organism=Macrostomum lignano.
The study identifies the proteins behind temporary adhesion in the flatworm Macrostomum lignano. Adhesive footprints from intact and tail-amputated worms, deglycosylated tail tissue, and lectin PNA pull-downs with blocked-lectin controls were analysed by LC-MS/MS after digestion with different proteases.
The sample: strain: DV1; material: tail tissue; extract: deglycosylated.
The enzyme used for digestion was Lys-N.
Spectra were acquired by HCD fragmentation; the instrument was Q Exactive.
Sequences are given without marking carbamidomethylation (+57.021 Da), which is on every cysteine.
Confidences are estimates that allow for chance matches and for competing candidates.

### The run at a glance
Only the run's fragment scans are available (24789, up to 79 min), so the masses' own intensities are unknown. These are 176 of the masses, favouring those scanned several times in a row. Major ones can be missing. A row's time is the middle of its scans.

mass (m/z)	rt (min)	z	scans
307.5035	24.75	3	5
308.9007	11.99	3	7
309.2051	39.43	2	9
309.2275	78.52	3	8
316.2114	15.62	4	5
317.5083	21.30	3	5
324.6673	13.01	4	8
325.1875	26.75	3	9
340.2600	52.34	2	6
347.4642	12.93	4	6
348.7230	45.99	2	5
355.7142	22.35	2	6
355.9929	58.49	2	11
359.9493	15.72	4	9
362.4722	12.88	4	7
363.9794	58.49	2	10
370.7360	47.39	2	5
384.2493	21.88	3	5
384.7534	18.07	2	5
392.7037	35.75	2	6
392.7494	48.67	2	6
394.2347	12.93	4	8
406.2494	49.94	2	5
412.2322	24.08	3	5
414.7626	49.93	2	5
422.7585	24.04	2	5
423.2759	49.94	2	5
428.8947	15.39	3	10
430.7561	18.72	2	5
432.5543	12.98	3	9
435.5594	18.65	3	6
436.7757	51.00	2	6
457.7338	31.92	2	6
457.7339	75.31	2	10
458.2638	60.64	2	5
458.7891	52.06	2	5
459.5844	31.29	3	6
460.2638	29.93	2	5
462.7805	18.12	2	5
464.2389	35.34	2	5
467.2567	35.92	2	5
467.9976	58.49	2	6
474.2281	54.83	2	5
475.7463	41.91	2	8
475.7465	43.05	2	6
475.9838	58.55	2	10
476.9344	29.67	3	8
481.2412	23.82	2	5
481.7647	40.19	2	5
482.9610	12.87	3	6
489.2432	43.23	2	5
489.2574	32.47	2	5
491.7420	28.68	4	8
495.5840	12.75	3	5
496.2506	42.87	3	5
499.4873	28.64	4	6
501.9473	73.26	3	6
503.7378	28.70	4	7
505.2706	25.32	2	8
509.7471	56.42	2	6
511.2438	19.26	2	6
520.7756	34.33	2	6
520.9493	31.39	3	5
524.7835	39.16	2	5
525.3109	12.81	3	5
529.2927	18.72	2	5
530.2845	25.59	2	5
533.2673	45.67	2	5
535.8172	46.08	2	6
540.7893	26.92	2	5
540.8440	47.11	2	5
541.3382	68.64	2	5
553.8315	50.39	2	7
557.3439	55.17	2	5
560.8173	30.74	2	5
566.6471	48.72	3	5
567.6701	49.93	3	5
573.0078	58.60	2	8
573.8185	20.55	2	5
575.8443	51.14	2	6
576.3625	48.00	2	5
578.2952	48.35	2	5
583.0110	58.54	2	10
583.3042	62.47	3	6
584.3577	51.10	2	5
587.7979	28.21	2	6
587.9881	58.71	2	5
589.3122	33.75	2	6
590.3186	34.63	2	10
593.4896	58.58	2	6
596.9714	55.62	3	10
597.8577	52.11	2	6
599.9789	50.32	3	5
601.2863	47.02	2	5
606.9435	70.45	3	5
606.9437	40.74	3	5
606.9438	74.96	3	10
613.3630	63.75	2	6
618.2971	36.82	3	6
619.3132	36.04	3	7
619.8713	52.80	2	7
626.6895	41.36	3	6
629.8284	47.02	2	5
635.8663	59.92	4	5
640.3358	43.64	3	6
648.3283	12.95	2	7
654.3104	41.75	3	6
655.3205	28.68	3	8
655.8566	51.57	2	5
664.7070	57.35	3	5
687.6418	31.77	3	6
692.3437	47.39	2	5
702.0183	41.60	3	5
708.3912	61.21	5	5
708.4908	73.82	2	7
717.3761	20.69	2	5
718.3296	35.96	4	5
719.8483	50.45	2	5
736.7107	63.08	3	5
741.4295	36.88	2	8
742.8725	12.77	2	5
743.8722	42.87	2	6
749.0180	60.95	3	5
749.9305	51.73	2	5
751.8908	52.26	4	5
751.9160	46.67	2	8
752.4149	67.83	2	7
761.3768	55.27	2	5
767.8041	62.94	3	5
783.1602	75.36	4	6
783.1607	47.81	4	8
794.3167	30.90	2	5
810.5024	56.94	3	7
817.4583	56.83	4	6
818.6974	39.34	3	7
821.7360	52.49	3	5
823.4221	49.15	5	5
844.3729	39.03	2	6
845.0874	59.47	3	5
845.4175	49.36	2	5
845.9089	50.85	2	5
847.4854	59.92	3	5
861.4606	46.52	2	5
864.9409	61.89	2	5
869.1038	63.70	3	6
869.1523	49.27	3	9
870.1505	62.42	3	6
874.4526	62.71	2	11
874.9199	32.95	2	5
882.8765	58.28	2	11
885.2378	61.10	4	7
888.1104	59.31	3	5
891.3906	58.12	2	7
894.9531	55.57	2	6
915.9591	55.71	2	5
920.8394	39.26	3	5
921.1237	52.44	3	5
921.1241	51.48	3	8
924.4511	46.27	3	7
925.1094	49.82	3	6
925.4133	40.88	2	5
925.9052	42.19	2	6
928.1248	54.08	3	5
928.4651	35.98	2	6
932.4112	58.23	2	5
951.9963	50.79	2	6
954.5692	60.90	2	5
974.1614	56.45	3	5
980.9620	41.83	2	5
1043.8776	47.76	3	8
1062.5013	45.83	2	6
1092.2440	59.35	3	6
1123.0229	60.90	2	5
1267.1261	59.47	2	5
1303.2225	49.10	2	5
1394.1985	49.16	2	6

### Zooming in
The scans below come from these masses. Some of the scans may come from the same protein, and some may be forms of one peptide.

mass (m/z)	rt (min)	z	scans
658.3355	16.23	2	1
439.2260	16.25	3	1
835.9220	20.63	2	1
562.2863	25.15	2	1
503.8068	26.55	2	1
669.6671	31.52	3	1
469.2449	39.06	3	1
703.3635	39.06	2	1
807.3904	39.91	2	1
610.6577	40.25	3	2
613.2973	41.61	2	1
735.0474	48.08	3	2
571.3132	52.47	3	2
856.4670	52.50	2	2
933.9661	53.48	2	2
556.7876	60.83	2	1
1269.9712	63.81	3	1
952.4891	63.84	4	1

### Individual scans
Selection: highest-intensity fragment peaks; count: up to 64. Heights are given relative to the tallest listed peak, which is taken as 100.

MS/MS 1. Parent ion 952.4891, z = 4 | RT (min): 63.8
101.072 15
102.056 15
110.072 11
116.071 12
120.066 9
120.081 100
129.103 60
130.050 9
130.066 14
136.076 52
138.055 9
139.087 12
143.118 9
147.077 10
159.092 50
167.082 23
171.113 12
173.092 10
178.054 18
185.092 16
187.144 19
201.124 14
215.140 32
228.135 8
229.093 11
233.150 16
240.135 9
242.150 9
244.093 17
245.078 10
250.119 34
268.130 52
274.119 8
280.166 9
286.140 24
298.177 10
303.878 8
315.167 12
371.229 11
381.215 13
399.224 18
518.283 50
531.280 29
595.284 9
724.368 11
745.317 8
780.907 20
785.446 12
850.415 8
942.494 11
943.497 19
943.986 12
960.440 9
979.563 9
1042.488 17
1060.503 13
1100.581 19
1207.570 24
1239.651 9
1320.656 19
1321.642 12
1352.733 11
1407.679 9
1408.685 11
Peak identities:
mz,ion
120.081,Imm-F
268.130,internal-PST-H2O
159.092,Imm-W
518.283,y5
215.140,y2-H2O
286.140,internal-PST
1207.570,b11
1320.656,b12
399.224,internal-LPST
1042.488,b10-H2O
233.150,y2
102.056,y1-H2O
1060.503,b10
315.167,b3
1408.685,b13 iso1
298.177,internal-PSL
1407.679,b13
595.284,b11-H2O(2+)
280.166,internal-PSL-H2O
120.066,y1
745.317,b7
Candidate peptides:
- KDAPMSDLTTFISWNNNPSLIDCRNLLGLPSTIT via the M+2 peak - favoured
Protein: Leucine-rich repeat protein (A0A1I8HRG4), if the peptide is right

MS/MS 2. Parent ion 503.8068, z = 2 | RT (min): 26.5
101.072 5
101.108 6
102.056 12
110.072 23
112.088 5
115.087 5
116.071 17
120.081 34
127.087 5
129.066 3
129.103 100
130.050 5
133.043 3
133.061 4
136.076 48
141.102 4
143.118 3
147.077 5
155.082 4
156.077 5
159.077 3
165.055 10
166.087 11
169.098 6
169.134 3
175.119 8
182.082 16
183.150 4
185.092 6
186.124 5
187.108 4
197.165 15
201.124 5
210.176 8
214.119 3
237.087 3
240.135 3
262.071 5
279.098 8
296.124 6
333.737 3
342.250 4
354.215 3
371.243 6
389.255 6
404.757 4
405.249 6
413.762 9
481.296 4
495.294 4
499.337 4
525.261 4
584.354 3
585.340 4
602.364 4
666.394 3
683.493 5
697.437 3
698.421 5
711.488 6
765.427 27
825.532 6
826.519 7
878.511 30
Peak identities:
mz,ion
136.076,Imm-Y
878.511,y7
765.427,y6
182.082,y1
279.098,y2-NH3
296.124,y2
101.108,a1
711.488,b6
825.532,b7
371.243,internal-LTR
683.493,a6
112.088,Imm-R-NH3
495.294,p-NH3(2+)
499.337,b4
404.757,b7-NH3(2+)
Candidate peptides:
- KLTRIVNY - secure
Protein: Leucine-rich repeat protein (A0A1I8HRG4)

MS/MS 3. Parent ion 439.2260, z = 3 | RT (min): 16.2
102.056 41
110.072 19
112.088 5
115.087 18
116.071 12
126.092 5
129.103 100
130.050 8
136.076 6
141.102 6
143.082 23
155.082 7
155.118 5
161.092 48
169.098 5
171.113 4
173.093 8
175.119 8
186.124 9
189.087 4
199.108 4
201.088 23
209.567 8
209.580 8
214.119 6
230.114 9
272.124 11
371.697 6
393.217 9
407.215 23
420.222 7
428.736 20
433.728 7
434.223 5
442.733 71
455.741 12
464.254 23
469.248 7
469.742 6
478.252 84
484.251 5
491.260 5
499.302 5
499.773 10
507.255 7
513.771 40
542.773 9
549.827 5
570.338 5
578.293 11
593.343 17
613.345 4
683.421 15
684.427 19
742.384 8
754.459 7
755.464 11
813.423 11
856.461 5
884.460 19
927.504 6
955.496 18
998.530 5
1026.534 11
Peak identities:
mz,ion
478.252,b9(2+)
442.733,b8(2+)
161.092,y2
102.056,Imm-E
513.771,b10(2+)
407.215,b7(2+)
143.082,y2-H2O
201.088,internal-EA
884.460,b8
955.496,b9
813.423,b7
1026.534,b10
578.293,b11(2+)
272.124,y3-H2O
173.093,internal-EA-CO
742.384,b6
433.728,b8-H2O(2+)
469.248,b9-H2O(2+)
469.742,b9-NH3(2+)
214.119,internal-AAA
927.504,a9
371.697,b6(2+)
434.223,b8-NH3(2+)
856.461,a8
112.088,Imm-R-NH3
613.345,b5
Candidate peptides:
- KQREAEAAAAEAA - secure
Protein: SAP domain-containing protein (BOX15_Mlig015350g2, A0A267ET08)

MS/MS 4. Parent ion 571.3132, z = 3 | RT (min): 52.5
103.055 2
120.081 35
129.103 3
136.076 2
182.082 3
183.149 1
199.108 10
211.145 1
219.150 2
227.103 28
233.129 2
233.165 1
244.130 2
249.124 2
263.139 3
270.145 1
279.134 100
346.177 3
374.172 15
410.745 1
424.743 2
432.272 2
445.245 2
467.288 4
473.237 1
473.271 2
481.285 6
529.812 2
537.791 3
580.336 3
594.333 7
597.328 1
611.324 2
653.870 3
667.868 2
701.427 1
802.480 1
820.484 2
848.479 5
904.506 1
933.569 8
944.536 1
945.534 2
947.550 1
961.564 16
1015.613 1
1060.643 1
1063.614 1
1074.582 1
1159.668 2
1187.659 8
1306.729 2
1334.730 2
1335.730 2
Peak identities:
mz,ion
279.134,y2
120.081,Imm-F
227.103,internal-PE
961.564,b8
374.172,internal-PEF
199.108,internal-PE-CO
1187.659,b10
933.569,a8
594.333,b10(2+)
481.285,b8(2+)
848.479,b7
182.082,y1
667.868,b11(2+)
529.812,b9(2+)
1306.729,a11
820.484,a7
1335.730,b11 iso1
1334.730,b11
424.743,b7(2+)
432.272,b3
136.076,Imm-Y
1159.668,a10
249.124,internal-TF
183.149,internal-LP-CO
211.145,internal-LP
270.145,internal-PAT
944.536,b8-NH3
473.237,internal-PEFV
Candidate peptides:
- KFRPATFLPEFVPY - secure
Protein: Leucine-rich repeat protein (A0A1I8HRG4)

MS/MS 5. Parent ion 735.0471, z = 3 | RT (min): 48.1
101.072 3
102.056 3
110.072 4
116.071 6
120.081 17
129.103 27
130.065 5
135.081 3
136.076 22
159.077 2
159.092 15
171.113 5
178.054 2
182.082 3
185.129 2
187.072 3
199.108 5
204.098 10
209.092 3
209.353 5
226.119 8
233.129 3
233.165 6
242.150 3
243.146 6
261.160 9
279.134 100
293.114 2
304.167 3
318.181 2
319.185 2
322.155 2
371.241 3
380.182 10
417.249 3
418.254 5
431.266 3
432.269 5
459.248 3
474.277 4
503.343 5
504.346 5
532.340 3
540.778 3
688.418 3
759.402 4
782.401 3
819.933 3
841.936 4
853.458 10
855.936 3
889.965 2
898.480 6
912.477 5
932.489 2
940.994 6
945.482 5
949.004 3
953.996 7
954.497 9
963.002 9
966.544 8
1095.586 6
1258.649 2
Peak identities: no ion series assigned
Candidate peptides: unknown

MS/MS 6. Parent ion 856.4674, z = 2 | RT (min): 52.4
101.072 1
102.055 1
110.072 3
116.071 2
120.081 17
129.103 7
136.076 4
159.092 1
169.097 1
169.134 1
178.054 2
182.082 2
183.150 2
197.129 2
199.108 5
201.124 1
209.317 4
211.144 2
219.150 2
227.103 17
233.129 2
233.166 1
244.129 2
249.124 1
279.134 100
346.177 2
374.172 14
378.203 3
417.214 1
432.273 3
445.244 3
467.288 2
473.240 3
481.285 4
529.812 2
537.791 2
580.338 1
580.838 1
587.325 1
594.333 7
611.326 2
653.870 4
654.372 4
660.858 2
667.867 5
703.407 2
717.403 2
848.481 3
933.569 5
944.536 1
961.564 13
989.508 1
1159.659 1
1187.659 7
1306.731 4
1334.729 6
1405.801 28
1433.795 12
The same neutral mass as scan 4, in a different charge state and at about the same time. Recurring here: scan 4's b8(2+), b9(2+), b10, b10(2+), b11, b11(2+), y1 and y2.
Peak identities:
mz,ion
279.134,y2
1405.801,a12
120.081,Imm-F
227.103,internal-PE
374.172,internal-PEF
961.564,b8
1433.795,b12
1187.659,b10
594.333,b10(2+)
1334.729,b11
667.867,b11(2+)
199.108,internal-PE-CO
933.569,a8
481.285,b8(2+)
1306.731,a11
136.076,Imm-Y
848.481,b7
473.240,internal-PEFV
378.203,y3
432.273,b3
529.812,b9(2+)
183.150,internal-LP-CO
182.082,y1
197.129,internal-VP
717.403,b12(2+)
211.144,internal-LP
169.097,internal-PA
249.124,internal-TF
1159.659,a10
102.055,Imm-E
944.536,b8-NH3
169.134,internal-VP-CO
417.214,internal-PATF
Candidate peptides:
- KFRPATFLPEFVPY - secure
Protein: Leucine-rich repeat protein (A0A1I8HRG4)

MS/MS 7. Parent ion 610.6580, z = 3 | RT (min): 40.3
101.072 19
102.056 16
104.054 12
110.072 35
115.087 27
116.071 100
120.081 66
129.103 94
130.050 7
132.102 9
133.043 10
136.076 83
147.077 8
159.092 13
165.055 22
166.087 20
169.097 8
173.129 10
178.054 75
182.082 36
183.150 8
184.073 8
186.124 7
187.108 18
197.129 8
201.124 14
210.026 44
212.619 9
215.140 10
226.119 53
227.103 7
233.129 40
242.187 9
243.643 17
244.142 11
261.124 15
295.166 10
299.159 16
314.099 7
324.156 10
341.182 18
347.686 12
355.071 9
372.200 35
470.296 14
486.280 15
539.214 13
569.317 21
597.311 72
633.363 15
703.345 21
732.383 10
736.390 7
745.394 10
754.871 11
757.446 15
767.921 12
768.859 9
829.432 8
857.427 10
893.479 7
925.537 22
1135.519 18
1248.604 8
Peak identities:
mz,ion
116.071,y1
136.076,Imm-Y
597.311,b5
226.119,y2-H2O
372.200,b3
569.317,a5
101.072,Imm-Q
341.182,y3
1135.519,b9
299.159,b5(2+)
470.296,internal-DIKL
539.214,internal-PYYD
347.686,b6(2+)
244.142,b2
745.394,b12(2+)
324.156,y3-NH3
857.427,b7
829.432,a7
1248.604,b10
227.103,y2-NH3
736.390,b12-H2O(2+)
Candidate peptides:
- SRQPQPYYDIKLPQP - secure
Protein: ATP synthase F(0) complex subunit e, mitochondrial (BOX15_Mlig030367g1, A0A267ED44)

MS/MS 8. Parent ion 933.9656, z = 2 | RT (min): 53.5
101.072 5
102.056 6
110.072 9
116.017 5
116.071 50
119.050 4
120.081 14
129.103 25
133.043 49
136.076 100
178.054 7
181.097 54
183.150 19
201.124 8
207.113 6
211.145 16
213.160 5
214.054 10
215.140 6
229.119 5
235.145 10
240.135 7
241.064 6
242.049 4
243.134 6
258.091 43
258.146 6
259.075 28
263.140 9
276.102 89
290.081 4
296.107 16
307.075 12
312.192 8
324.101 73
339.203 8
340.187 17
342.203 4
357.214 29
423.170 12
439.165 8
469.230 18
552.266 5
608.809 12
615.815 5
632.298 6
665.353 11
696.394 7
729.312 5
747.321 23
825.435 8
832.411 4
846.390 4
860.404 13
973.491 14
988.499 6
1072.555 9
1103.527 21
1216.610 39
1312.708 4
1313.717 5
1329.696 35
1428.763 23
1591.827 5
Peak identities:
mz,ion
136.076,Imm-Y
276.102,y2
324.101,internal-YC
116.071,y1
133.043,Imm-C(cam)
258.091,y2-H2O
1216.610,b10
1329.696,b11
357.214,b3
1428.763,b12
747.321,internal-PLEEYD
1103.527,b9
183.150,internal-PL-CO
469.230,internal-PLEE
340.187,b3-NH3
211.145,internal-PL
296.107,internal-YC-CO
608.809,b10(2+)
423.170,internal-VYC
665.353,b11(2+)
235.145,internal-VY-CO
263.140,internal-VY
201.124,internal-EV-CO
339.203,b3-H2O
439.165,y3
825.435,b7
696.394,b6
240.135,b2-H2O
215.140,internal-LE-CO
988.499,b8
102.056,Imm-E
258.146,b2
243.134,internal-LE
229.119,internal-EV
1591.827,b13
552.266,b9(2+)
213.160,internal-LV
342.203,internal-DLL
Candidate peptides:
- KEVPLEEYDLLVYCP - secure
Protein: Uncharacterized protein (BOX15_Mlig030311g1, A0A267EQS8)

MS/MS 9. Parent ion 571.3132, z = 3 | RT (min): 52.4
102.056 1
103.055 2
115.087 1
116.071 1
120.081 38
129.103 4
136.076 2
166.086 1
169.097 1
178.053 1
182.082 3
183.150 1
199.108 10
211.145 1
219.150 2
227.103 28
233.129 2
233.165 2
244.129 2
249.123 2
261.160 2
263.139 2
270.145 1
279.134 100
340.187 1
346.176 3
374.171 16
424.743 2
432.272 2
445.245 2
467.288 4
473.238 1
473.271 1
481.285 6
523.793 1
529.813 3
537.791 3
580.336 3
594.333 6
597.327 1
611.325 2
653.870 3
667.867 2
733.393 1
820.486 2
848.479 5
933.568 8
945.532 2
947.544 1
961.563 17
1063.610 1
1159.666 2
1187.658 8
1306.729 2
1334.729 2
Same precursor as scan 4 and at about the same time. The peaks in common include that scan's b8(2+), b9(2+), b10, b10(2+), b11, b11(2+), y1 and y2.
Peak identities:
mz,ion
279.134,y2
120.081,Imm-F
227.103,internal-PE
961.563,b8
374.171,internal-PEF
199.108,internal-PE-CO
933.568,a8
1187.658,b10
481.285,b8(2+)
594.333,b10(2+)
848.479,b7
529.813,b9(2+)
182.082,y1
1306.729,a11
136.076,Imm-Y
1334.729,b11
432.272,b3
1159.666,a10
233.165,internal-FL-CO
820.486,a7
424.743,b7(2+)
667.867,b11(2+)
249.123,internal-TF
261.160,internal-FL
473.238,internal-PEFV
340.187,internal-LPE
211.145,internal-LP
183.150,internal-LP-CO
169.097,internal-PA
102.056,Imm-E
270.145,internal-PAT
Candidate peptides:
- KFRPATFLPEFVPY - secure
Protein: Leucine-rich repeat protein (A0A1I8HRG4)

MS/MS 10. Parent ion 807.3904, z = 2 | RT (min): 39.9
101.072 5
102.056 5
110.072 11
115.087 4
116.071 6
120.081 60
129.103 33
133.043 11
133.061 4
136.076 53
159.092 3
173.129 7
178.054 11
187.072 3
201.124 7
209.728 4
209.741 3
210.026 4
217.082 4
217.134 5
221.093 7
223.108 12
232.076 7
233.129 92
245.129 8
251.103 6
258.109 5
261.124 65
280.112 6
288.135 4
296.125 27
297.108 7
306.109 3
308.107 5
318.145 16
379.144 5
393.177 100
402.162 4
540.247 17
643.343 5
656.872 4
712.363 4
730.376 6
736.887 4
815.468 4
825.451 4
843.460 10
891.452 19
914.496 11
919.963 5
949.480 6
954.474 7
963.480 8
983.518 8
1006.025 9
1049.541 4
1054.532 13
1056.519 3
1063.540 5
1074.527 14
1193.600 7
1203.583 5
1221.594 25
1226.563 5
Peak identities:
mz,ion
393.177,y4
233.129,internal-PY-CO
261.124,internal-PY
120.081,Imm-F
136.076,Imm-Y
296.125,y3
1221.594,b11
540.247,y5
318.145,internal-PYG
1074.527,b10
133.043,Imm-C(cam)
914.496,b9
843.460,b8
245.129,internal-FP
232.076,internal-AC
221.093,internal-YG
1193.600,a11
201.124,internal-LS
173.129,internal-LS-CO
730.376,b7
280.112,internal-CF-CO
1203.583,b11-H2O
217.134,internal-FP-CO
643.343,b6
102.056,Imm-E
101.072,Imm-Q
308.107,internal-CF
379.144,internal-ACF
402.162,internal-SEGQ
133.061,y2
217.082,internal-SE
825.451,b8-H2O
815.468,a8
712.363,b7-H2O
187.072,internal-EG
1056.519,b10-H2O
Candidate peptides:
- KLSEGQSIACFPYGG - secure
Protein: Uncharacterized protein (BOX15_Mlig030311g1, A0A267EQS8)

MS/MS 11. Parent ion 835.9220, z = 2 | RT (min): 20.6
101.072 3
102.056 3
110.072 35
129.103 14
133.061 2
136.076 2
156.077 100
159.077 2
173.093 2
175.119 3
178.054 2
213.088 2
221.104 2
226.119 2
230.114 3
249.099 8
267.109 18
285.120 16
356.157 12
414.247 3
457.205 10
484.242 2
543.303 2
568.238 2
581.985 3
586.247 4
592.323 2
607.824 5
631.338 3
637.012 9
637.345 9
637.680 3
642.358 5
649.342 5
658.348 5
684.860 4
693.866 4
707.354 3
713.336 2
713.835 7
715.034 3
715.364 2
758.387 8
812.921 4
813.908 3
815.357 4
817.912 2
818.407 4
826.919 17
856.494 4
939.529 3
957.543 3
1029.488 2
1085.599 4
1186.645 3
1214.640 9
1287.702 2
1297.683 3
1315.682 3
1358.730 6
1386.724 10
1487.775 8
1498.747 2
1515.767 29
Peak identities:
mz,ion
156.077,y1
110.072,Imm-H
1515.767,b13
267.109,y2-H2O
826.919,p-H2O(2+)
285.120,y2
356.157,y3
1386.724,b12
457.205,y4
1214.640,b10
1487.775,a13
758.387,b13(2+)
1358.730,a12
642.358,b5
607.824,b10(2+)
649.342,b11-H2O(2+)
658.348,b11(2+)
856.494,b7
693.866,b12(2+)
1085.599,b9
684.860,b12-H2O(2+)
586.247,y5
815.357,y7
414.247,b3
1315.682,b11
230.114,internal-TQ
101.072,Imm-Q
1297.683,b11-H2O
1186.645,a10
707.354,y12(2+)
102.056,Imm-E
957.543,b8
939.529,b8-H2O
1287.702,a11
543.303,b9(2+)
1498.747,b13-NH3
173.093,internal-TA
568.238,y5-H2O
1029.488,y9
Candidate peptides:
- KERVETLTQETAEH - secure
Protein: SAP domain-containing protein (BOX15_Mlig015350g2, A0A267ET08)

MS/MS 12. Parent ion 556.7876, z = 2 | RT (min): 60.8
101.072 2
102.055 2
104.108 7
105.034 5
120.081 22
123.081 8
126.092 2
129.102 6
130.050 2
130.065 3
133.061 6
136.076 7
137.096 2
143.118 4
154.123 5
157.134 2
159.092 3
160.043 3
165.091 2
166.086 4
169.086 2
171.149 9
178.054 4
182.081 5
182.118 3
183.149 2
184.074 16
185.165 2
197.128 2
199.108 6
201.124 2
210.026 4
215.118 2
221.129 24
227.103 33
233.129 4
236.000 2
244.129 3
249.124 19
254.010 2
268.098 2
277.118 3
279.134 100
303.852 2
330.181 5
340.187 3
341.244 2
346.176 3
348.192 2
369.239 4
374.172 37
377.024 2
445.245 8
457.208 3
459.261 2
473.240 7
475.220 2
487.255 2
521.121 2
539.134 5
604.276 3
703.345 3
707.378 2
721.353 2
Against scan 4, this peptide measures about 599.36 Da lighter. The peaks in common include that scan's y1 and y2. Shifted by that mass: scan 4's b7 to 249.124 (b2 here).
Peak identities:
mz,ion
279.134,y2
374.172,internal-PEF
221.129,a2
120.081,Imm-F
249.124,b2
473.240,internal-PEFV
136.076,Imm-Y
182.081,y1
340.187,internal-LPE
487.255,internal-FLPE
459.261,b4
102.055,Imm-E
Candidate peptides:
- TFLPEFVPY - probable
Protein: Leucine-rich repeat protein (A0A1I8HRG4)

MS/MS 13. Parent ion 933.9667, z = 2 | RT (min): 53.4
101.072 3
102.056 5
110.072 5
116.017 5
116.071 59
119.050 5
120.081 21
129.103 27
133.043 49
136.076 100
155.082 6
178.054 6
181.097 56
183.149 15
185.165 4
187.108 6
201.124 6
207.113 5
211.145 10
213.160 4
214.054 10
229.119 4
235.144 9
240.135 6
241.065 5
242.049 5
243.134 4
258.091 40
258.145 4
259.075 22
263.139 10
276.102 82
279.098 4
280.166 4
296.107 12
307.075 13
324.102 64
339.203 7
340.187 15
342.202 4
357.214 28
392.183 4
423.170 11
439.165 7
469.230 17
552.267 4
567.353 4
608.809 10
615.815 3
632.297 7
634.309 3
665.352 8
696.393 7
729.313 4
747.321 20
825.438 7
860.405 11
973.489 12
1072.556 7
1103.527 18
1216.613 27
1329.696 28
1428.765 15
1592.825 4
Same precursor as scan 8 and at about the same time. The peaks in common include that scan's b10, b10(2+), b11, b11(2+), b12, y1, y2 and y3.
Peak identities:
mz,ion
136.076,Imm-Y
276.102,y2
324.102,internal-YC
116.071,y1
133.043,Imm-C(cam)
258.091,y2-H2O
1329.696,b11
357.214,b3
1216.613,b10
747.321,internal-PLEEYD
1103.527,b9
469.230,internal-PLEE
1428.765,b12
183.149,internal-PL-CO
340.187,b3-NH3
296.107,internal-YC-CO
423.170,internal-VYC
211.145,internal-PL
263.139,internal-VY
608.809,b10(2+)
235.144,internal-VY-CO
665.352,b11(2+)
439.165,y3
632.297,internal-PLEEY
825.438,b7
696.393,b6
339.203,b3-H2O
201.124,internal-EV-CO
240.135,b2-H2O
102.056,Imm-E
229.119,internal-EV
392.183,internal-YDL
342.202,internal-DLL
552.267,b9(2+)
258.145,b2
185.165,internal-LV-CO
213.160,internal-LV
243.134,internal-LE
279.098,internal-YD
567.353,b5
Candidate peptides:
- KEVPLEEYDLLVYCP - secure
Protein: Uncharacterized protein (BOX15_Mlig030311g1, A0A267EQS8)

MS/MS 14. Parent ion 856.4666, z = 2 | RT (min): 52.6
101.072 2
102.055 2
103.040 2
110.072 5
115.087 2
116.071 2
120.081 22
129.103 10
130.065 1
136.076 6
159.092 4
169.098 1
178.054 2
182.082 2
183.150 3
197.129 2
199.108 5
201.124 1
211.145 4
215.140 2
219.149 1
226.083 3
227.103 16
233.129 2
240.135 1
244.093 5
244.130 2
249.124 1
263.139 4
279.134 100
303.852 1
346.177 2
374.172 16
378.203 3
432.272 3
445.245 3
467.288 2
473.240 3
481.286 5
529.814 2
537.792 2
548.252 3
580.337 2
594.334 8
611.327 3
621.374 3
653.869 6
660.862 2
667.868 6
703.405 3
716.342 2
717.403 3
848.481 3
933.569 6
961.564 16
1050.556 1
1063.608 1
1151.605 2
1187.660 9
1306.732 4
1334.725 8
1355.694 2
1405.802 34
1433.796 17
Same neutral mass as scan 4, in a different charge state and at about the same time. The peaks in common include that scan's b8(2+), b9(2+), b10, b10(2+), b11, b11(2+), y1 and y2.
Peak identities:
mz,ion
279.134,y2
1405.802,a12
120.081,Imm-F
1433.796,b12
961.564,b8
227.103,internal-PE
374.172,internal-PEF
1187.660,b10
594.334,b10(2+)
1334.725,b11
933.569,a8
667.868,b11(2+)
136.076,Imm-Y
481.286,b8(2+)
199.108,internal-PE-CO
1306.732,a11
211.145,internal-LP
473.240,internal-PEFV
378.203,y3
848.481,b7
183.150,internal-LP-CO
432.272,b3
717.403,b12(2+)
197.129,internal-VP
182.082,y1
102.055,Imm-E
529.814,b9(2+)
169.098,internal-PA
249.124,internal-TF
Candidate peptides:
- KFRPATFLPEFVPY - secure
Protein: Leucine-rich repeat protein (A0A1I8HRG4)

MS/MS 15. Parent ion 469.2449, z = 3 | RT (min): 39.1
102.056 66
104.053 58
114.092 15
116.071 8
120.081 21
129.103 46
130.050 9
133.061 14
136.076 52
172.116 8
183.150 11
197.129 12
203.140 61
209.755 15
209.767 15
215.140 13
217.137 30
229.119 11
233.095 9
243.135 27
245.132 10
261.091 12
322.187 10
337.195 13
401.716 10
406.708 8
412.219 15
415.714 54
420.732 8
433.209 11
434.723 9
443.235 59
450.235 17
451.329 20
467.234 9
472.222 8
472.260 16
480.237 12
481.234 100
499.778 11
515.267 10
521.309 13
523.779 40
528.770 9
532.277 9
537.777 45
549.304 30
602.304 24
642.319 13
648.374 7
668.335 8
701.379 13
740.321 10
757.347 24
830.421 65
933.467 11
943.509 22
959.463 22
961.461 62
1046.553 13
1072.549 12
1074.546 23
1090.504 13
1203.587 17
Peak identities:
mz,ion
481.234,b8(2+)
102.056,Imm-E
830.421,b7
961.461,b8
203.140,y2
104.053,Imm-M
415.714,b7(2+)
537.777,b9(2+)
602.304,b5
1074.546,b9
1203.587,b10
701.379,b6
1046.553,a9
933.467,y8
528.770,b9-H2O(2+)
406.708,b7-H2O(2+)
Candidate peptides:
- KMRGEVEMLELA - secure
Protein: ATP synthase F(0) complex subunit e, mitochondrial (BOX15_Mlig030367g1, A0A267ED44)

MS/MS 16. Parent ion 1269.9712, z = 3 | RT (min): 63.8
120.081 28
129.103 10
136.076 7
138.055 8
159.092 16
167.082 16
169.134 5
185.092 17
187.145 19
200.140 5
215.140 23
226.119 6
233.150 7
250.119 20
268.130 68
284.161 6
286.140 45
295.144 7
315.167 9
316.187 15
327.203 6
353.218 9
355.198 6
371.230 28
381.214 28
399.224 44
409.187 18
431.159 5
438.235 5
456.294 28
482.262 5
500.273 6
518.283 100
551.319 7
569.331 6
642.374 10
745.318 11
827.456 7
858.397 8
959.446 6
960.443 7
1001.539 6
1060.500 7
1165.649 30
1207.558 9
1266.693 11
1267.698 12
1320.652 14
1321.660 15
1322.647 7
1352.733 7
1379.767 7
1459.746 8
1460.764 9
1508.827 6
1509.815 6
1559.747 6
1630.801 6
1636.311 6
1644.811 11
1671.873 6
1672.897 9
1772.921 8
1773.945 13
Peak identities:
mz,ion
518.283,y5
268.130,internal-PST-H2O
286.140,internal-PST
399.224,internal-N[Deamidated]LLG
120.081,Imm-F
215.140,y2-H2O
159.092,Imm-W
316.187,y3-H2O
1321.660,b12 iso1
1320.652,b12
1773.945,y16
745.318,b7
1644.811,b29(2+)
315.167,b3
1207.558,b11
858.397,b8
960.443,b9 iso1
1060.500,b10
233.150,y2
355.198,internal-GLPS
500.273,y5-H2O
226.119,b2-H2O
959.446,b9
1559.747,b27(2+)
431.159,internal-PMSD
Candidate peptides:
- KDAPMSDLTTFISWNNNPSLIDCRN[Deamidated]LLGLPSTIT via the M+2 peak - uncertain
- KDAPMSDLTTFISWNN[Deamidated]NPSLIDCRNLLGLPSTIT via the M+2 peak - outside chance
- KDAPMSDLTTFISWN[Deamidated]NNPSLIDCRNLLGLPSTIT via the M+2 peak - outside chance
- KDAPMSDLTTFISWNNN[Deamidated]PSLIDCRNLLGLPSTIT via the M+2 peak - outside chance
Protein: Leucine-rich repeat protein (A0A1I8HRG4)

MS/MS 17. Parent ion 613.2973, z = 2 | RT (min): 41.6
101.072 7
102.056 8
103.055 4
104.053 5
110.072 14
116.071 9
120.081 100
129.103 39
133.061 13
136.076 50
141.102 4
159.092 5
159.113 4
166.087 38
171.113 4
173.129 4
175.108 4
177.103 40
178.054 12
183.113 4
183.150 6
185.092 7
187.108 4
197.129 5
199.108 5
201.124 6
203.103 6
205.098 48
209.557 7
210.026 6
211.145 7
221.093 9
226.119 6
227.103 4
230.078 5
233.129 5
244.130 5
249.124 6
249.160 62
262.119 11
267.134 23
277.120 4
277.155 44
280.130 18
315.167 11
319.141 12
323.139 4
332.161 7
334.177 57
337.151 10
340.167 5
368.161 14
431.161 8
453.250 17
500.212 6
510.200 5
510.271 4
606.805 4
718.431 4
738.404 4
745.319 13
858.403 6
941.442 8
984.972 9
Peak identities:
mz,ion
120.081,Imm-F
166.087,y1
267.134,y2
745.319,b7
315.167,b3
941.442,b9-H2O
431.161,internal-PMSD
858.403,b8
249.124,y2-H2O
226.119,b2-H2O
244.130,b2
104.053,Imm-M
227.103,b2-NH3
Candidate peptides:
- KDAPMSDLTTF - probable
Protein: Leucine-rich repeat protein (A0A1I8HRG4)

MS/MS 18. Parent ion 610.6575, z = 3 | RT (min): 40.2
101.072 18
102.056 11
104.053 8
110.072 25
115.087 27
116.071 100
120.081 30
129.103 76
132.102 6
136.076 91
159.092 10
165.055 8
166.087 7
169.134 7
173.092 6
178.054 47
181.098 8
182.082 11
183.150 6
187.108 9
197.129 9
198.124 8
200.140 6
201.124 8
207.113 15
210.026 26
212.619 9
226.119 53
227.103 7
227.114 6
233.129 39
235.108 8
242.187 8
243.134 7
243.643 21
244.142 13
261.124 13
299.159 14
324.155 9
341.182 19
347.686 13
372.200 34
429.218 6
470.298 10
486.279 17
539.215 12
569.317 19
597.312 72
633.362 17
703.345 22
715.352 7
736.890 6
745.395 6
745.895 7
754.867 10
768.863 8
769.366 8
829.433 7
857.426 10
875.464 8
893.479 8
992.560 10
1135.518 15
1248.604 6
The same precursor as scan 7 and at about the same time. The peaks in common include that scan's b5(2+), b6(2+), b7, b9, b10, b12(2+), y1 and y3.
Peak identities:
mz,ion
116.071,y1
136.076,Imm-Y
597.312,b5
226.119,y2-H2O
372.200,b3
569.317,a5
341.182,y3
101.072,Imm-Q
1135.518,b9
299.159,b5(2+)
244.142,b2
347.686,b6(2+)
539.215,internal-PYYD
470.298,internal-DIKL
857.426,b7
324.155,y3-NH3
227.103,y2-NH3
829.433,a7
745.895,b12(2+) iso1
745.395,b12(2+)
227.114,b2-NH3
1248.604,b10
429.218,b7(2+)
Candidate peptides:
- SRQPQPYYDIKLPQP - secure
Protein: ATP synthase F(0) complex subunit e, mitochondrial (BOX15_Mlig030367g1, A0A267ED44)

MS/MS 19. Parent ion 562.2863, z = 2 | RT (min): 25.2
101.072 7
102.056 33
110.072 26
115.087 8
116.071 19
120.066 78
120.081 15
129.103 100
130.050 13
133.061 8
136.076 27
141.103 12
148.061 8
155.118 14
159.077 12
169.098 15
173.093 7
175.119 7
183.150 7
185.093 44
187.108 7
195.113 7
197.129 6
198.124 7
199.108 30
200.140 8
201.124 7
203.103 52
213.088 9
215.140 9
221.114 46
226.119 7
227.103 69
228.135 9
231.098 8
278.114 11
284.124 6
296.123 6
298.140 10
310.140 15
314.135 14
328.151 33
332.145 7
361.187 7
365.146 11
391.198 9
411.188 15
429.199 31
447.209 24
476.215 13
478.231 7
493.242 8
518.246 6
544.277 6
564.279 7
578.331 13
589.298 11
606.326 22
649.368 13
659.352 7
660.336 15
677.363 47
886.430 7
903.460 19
Peak identities:
mz,ion
120.066,y1
227.103,internal-PE
203.103,y2-H2O
677.363,b6
221.114,y2
328.151,internal-PET
102.056,y1-H2O
429.199,y4-H2O
199.108,b2-NH3
136.076,Imm-Y
447.209,y4
606.326,b5
903.460,b8
310.140,internal-PET-H2O
169.098,internal-AP
660.336,b6-NH3
578.331,a5
649.368,a6
476.215,b4-NH3
141.103,internal-AP-CO
278.114,internal-YN
589.298,b5-NH3
365.146,internal-SYN
298.140,internal-APE
213.088,internal-ET-H2O
391.198,internal-YNI
228.135,internal-NI
493.242,b4
231.098,internal-ET
200.140,internal-NI-CO
332.145,y3-H2O
659.352,b6-H2O
478.231,internal-SYNI
886.430,b8-NH3
198.124,b2-H2O
361.187,b3-H2O
518.246,y5
Candidate peptides:
- KSYNIAPETT - secure
Protein: Leucine-rich repeat protein (A0A1I8HRG4)

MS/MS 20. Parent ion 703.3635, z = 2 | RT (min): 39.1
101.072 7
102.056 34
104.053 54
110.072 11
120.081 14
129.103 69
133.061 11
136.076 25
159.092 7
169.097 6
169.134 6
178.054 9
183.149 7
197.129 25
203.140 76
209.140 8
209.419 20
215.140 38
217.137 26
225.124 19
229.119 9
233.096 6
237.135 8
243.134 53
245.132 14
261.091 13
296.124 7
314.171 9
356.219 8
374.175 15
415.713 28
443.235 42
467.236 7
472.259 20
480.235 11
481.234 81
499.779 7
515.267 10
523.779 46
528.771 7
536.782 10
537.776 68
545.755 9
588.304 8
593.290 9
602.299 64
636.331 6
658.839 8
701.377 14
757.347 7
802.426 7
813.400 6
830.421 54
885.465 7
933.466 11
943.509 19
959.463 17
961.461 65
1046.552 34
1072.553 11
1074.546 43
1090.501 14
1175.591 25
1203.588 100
Same neutral mass as scan 15, in a different charge state and at about the same time. Shared peaks include scan 15's b7(2+), b8, b8(2+), b9, b9(2+), b10, y2 and y8.
Peak identities:
mz,ion
1203.588,b10
481.234,b8(2+)
203.140,y2
537.776,b9(2+)
961.461,b8
104.053,Imm-M
830.421,b7
243.134,internal-LE
1074.546,b9
215.140,internal-LE-CO
102.056,Imm-E
1046.552,a9
415.713,b7(2+)
217.137,internal-ML-CO
1175.591,a10
225.124,internal-LE-H2O
374.175,internal-EML
245.132,internal-ML
701.377,b6
261.091,internal-EM
933.466,y8
593.290,b10-H2O(2+)
229.119,internal-EV
314.171,y3-H2O
658.839,b11(2+)
356.219,internal-LEL
528.771,b9-H2O(2+)
802.426,a7
233.096,internal-EM-CO
813.400,b7-NH3
Candidate peptides:
- KMRGEVEMLELA - secure
Protein: ATP synthase F(0) complex subunit e, mitochondrial (BOX15_Mlig030367g1, A0A267ED44)

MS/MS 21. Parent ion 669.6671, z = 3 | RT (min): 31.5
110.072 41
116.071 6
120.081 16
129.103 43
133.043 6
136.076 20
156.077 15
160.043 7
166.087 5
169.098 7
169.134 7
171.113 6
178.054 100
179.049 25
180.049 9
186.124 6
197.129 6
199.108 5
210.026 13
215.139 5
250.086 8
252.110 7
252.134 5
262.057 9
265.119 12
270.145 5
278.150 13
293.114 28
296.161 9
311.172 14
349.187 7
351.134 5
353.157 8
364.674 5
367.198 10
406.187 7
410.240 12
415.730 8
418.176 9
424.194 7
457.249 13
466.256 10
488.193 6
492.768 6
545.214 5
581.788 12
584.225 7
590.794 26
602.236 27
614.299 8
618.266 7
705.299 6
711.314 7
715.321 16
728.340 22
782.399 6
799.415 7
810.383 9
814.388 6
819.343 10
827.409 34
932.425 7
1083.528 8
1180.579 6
Peak identities:
mz,ion
110.072,Imm-H
827.409,b7
602.236,y6
590.794,y12(2+)
179.049,y1
728.340,b6
715.321,y7
311.172,internal-PVN
278.150,internal-PPT-H2O
581.788,y12-H2O(2+)
410.240,internal-PVNV
367.198,internal-PPTA
418.176,b3
810.383,b7-NH3
296.161,internal-PPT
353.157,internal-GGHT
1083.528,y11
250.086,y2
614.299,b5
252.110,internal-GGH
711.314,b6-NH3
584.225,y6-H2O
799.415,a7
488.193,y4
133.043,Imm-C(cam)
814.388,y8
1180.579,y12
252.134,internal-PTA-H2O
545.214,y5
270.145,internal-PTA
364.674,b6(2+)
351.134,y3
Candidate peptides:
- KCEPVNVPPTAVIGGHTAC - secure
Protein: Uncharacterized protein (BOX15_Mlig030311g1, A0A267EQS8)

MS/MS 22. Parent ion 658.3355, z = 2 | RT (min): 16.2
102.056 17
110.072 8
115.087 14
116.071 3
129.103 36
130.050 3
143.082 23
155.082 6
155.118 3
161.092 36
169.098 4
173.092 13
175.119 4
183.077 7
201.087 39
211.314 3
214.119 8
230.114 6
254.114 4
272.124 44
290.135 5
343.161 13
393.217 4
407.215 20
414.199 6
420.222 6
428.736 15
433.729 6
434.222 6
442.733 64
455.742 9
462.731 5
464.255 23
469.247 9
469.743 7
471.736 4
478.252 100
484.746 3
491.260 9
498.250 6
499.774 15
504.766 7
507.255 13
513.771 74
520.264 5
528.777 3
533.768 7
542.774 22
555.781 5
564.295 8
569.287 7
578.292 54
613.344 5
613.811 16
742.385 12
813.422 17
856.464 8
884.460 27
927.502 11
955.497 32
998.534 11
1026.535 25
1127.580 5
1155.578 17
The same neutral mass as scan 3, in a different charge state and at about the same time. Recurring here: scan 3's b8, b8(2+), b9, b9(2+), b10, b10(2+), b11(2+) and y2.
Peak identities:
mz,ion
478.252,b9(2+)
513.771,b10(2+)
442.733,b8(2+)
578.292,b11(2+)
272.124,y3-H2O
201.087,internal-EA
161.092,y2
955.497,b9
884.460,b8
1026.535,b10
143.082,y2-H2O
407.215,b7(2+)
1155.578,b11
102.056,Imm-E
813.422,b7
613.811,b12(2+)
173.092,internal-EA-CO
343.161,y4-H2O
742.385,b6
927.502,a9
998.534,a10
469.247,b9-H2O(2+)
214.119,internal-AAA
856.464,a8
183.077,internal-EA-H2O
569.287,b11-H2O(2+)
469.743,b9-NH3(2+)
504.766,b10-H2O(2+)
433.729,b8-H2O(2+)
434.222,b8-NH3(2+)
414.199,y5-H2O
290.135,y3
613.344,b5
1127.580,a11
Candidate peptides:
- KQREAEAAAAEAA - secure
Protein: SAP domain-containing protein (BOX15_Mlig015350g2, A0A267ET08)

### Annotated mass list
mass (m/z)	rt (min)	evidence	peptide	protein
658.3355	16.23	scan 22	KQREAEAAAAEAA	SAP domain-containing protein (A0A267ET08)
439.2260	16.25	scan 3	KQREAEAAAAEAA	SAP domain-containing protein (A0A267ET08)
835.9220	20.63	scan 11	KERVETLTQETAEH	SAP domain-containing protein (A0A267ET08)
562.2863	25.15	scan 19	KSYNIAPETT	Leucine-rich repeat protein (A0A1I8HRG4)
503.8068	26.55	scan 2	KLTRIVNY	Leucine-rich repeat protein (A0A1I8HRG4)
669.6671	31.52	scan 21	KCEPVNVPPTAVIGGHTAC	Uncharacterized protein (A0A267EQS8)
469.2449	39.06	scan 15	KMRGEVEMLELA	ATP synthase F(0) complex subunit e, mitochondrial (A0A267ED44)
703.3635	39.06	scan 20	KMRGEVEMLELA	ATP synthase F(0) complex subunit e, mitochondrial (A0A267ED44)
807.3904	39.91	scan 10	KLSEGQSIACFPYGG	Uncharacterized protein (A0A267EQS8)
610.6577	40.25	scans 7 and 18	SRQPQPYYDIKLPQP	ATP synthase F(0) complex subunit e, mitochondrial (A0A267ED44)
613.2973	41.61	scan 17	KDAPMSDLTTF	Leucine-rich repeat protein (A0A1I8HRG4)
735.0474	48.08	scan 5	unknown	-
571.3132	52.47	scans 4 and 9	KFRPATFLPEFVPY	Leucine-rich repeat protein (A0A1I8HRG4)
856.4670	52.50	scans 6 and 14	KFRPATFLPEFVPY	Leucine-rich repeat protein (A0A1I8HRG4)
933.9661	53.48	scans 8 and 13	KEVPLEEYDLLVYCP	Uncharacterized protein (A0A267EQS8)
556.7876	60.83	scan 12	TFLPEFVPY	Leucine-rich repeat protein (A0A1I8HRG4)
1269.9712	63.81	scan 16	KDAPMSDLTTFISWNNNPSLIDCRN[Deamidated]LLGLPSTIT via the M+2 peak (uncertain)	Leucine-rich repeat protein (A0A1I8HRG4)
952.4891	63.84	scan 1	KDAPMSDLTTFISWNNNPSLIDCRNLLGLPSTIT via the M+2 peak (uncertain)	Leucine-rich repeat protein (A0A1I8HRG4), if the peptide is right

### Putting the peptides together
- Scans 2, 4, 6, 9, 12, 14, 16, 17 and 19: 6 peptides of Leucine-rich repeat protein (A0A1I8HRG4). These scans cover residues 198-239 and 293-316 of its 410 residues. Scan 1 may belong here too.
- Scans 3, 11 and 22: 2 peptides of SAP domain-containing protein (BOX15_Mlig015350g2, A0A267ET08). These scans cover residues 807-820 and 861-873 of its 921 residues.
- Scans 7, 15, 18 and 20: 2 peptides of ATP synthase F(0) complex subunit e, mitochondrial (BOX15_Mlig030367g1, A0A267ED44). These scans cover residues 16-30 and 86-97 of its 105 residues.
- Scans 8, 10, 13 and 21: 3 peptides of Uncharacterized protein (BOX15_Mlig030311g1, A0A267EQS8). These scans cover residues 86-104 and 123-152 of its 152 residues.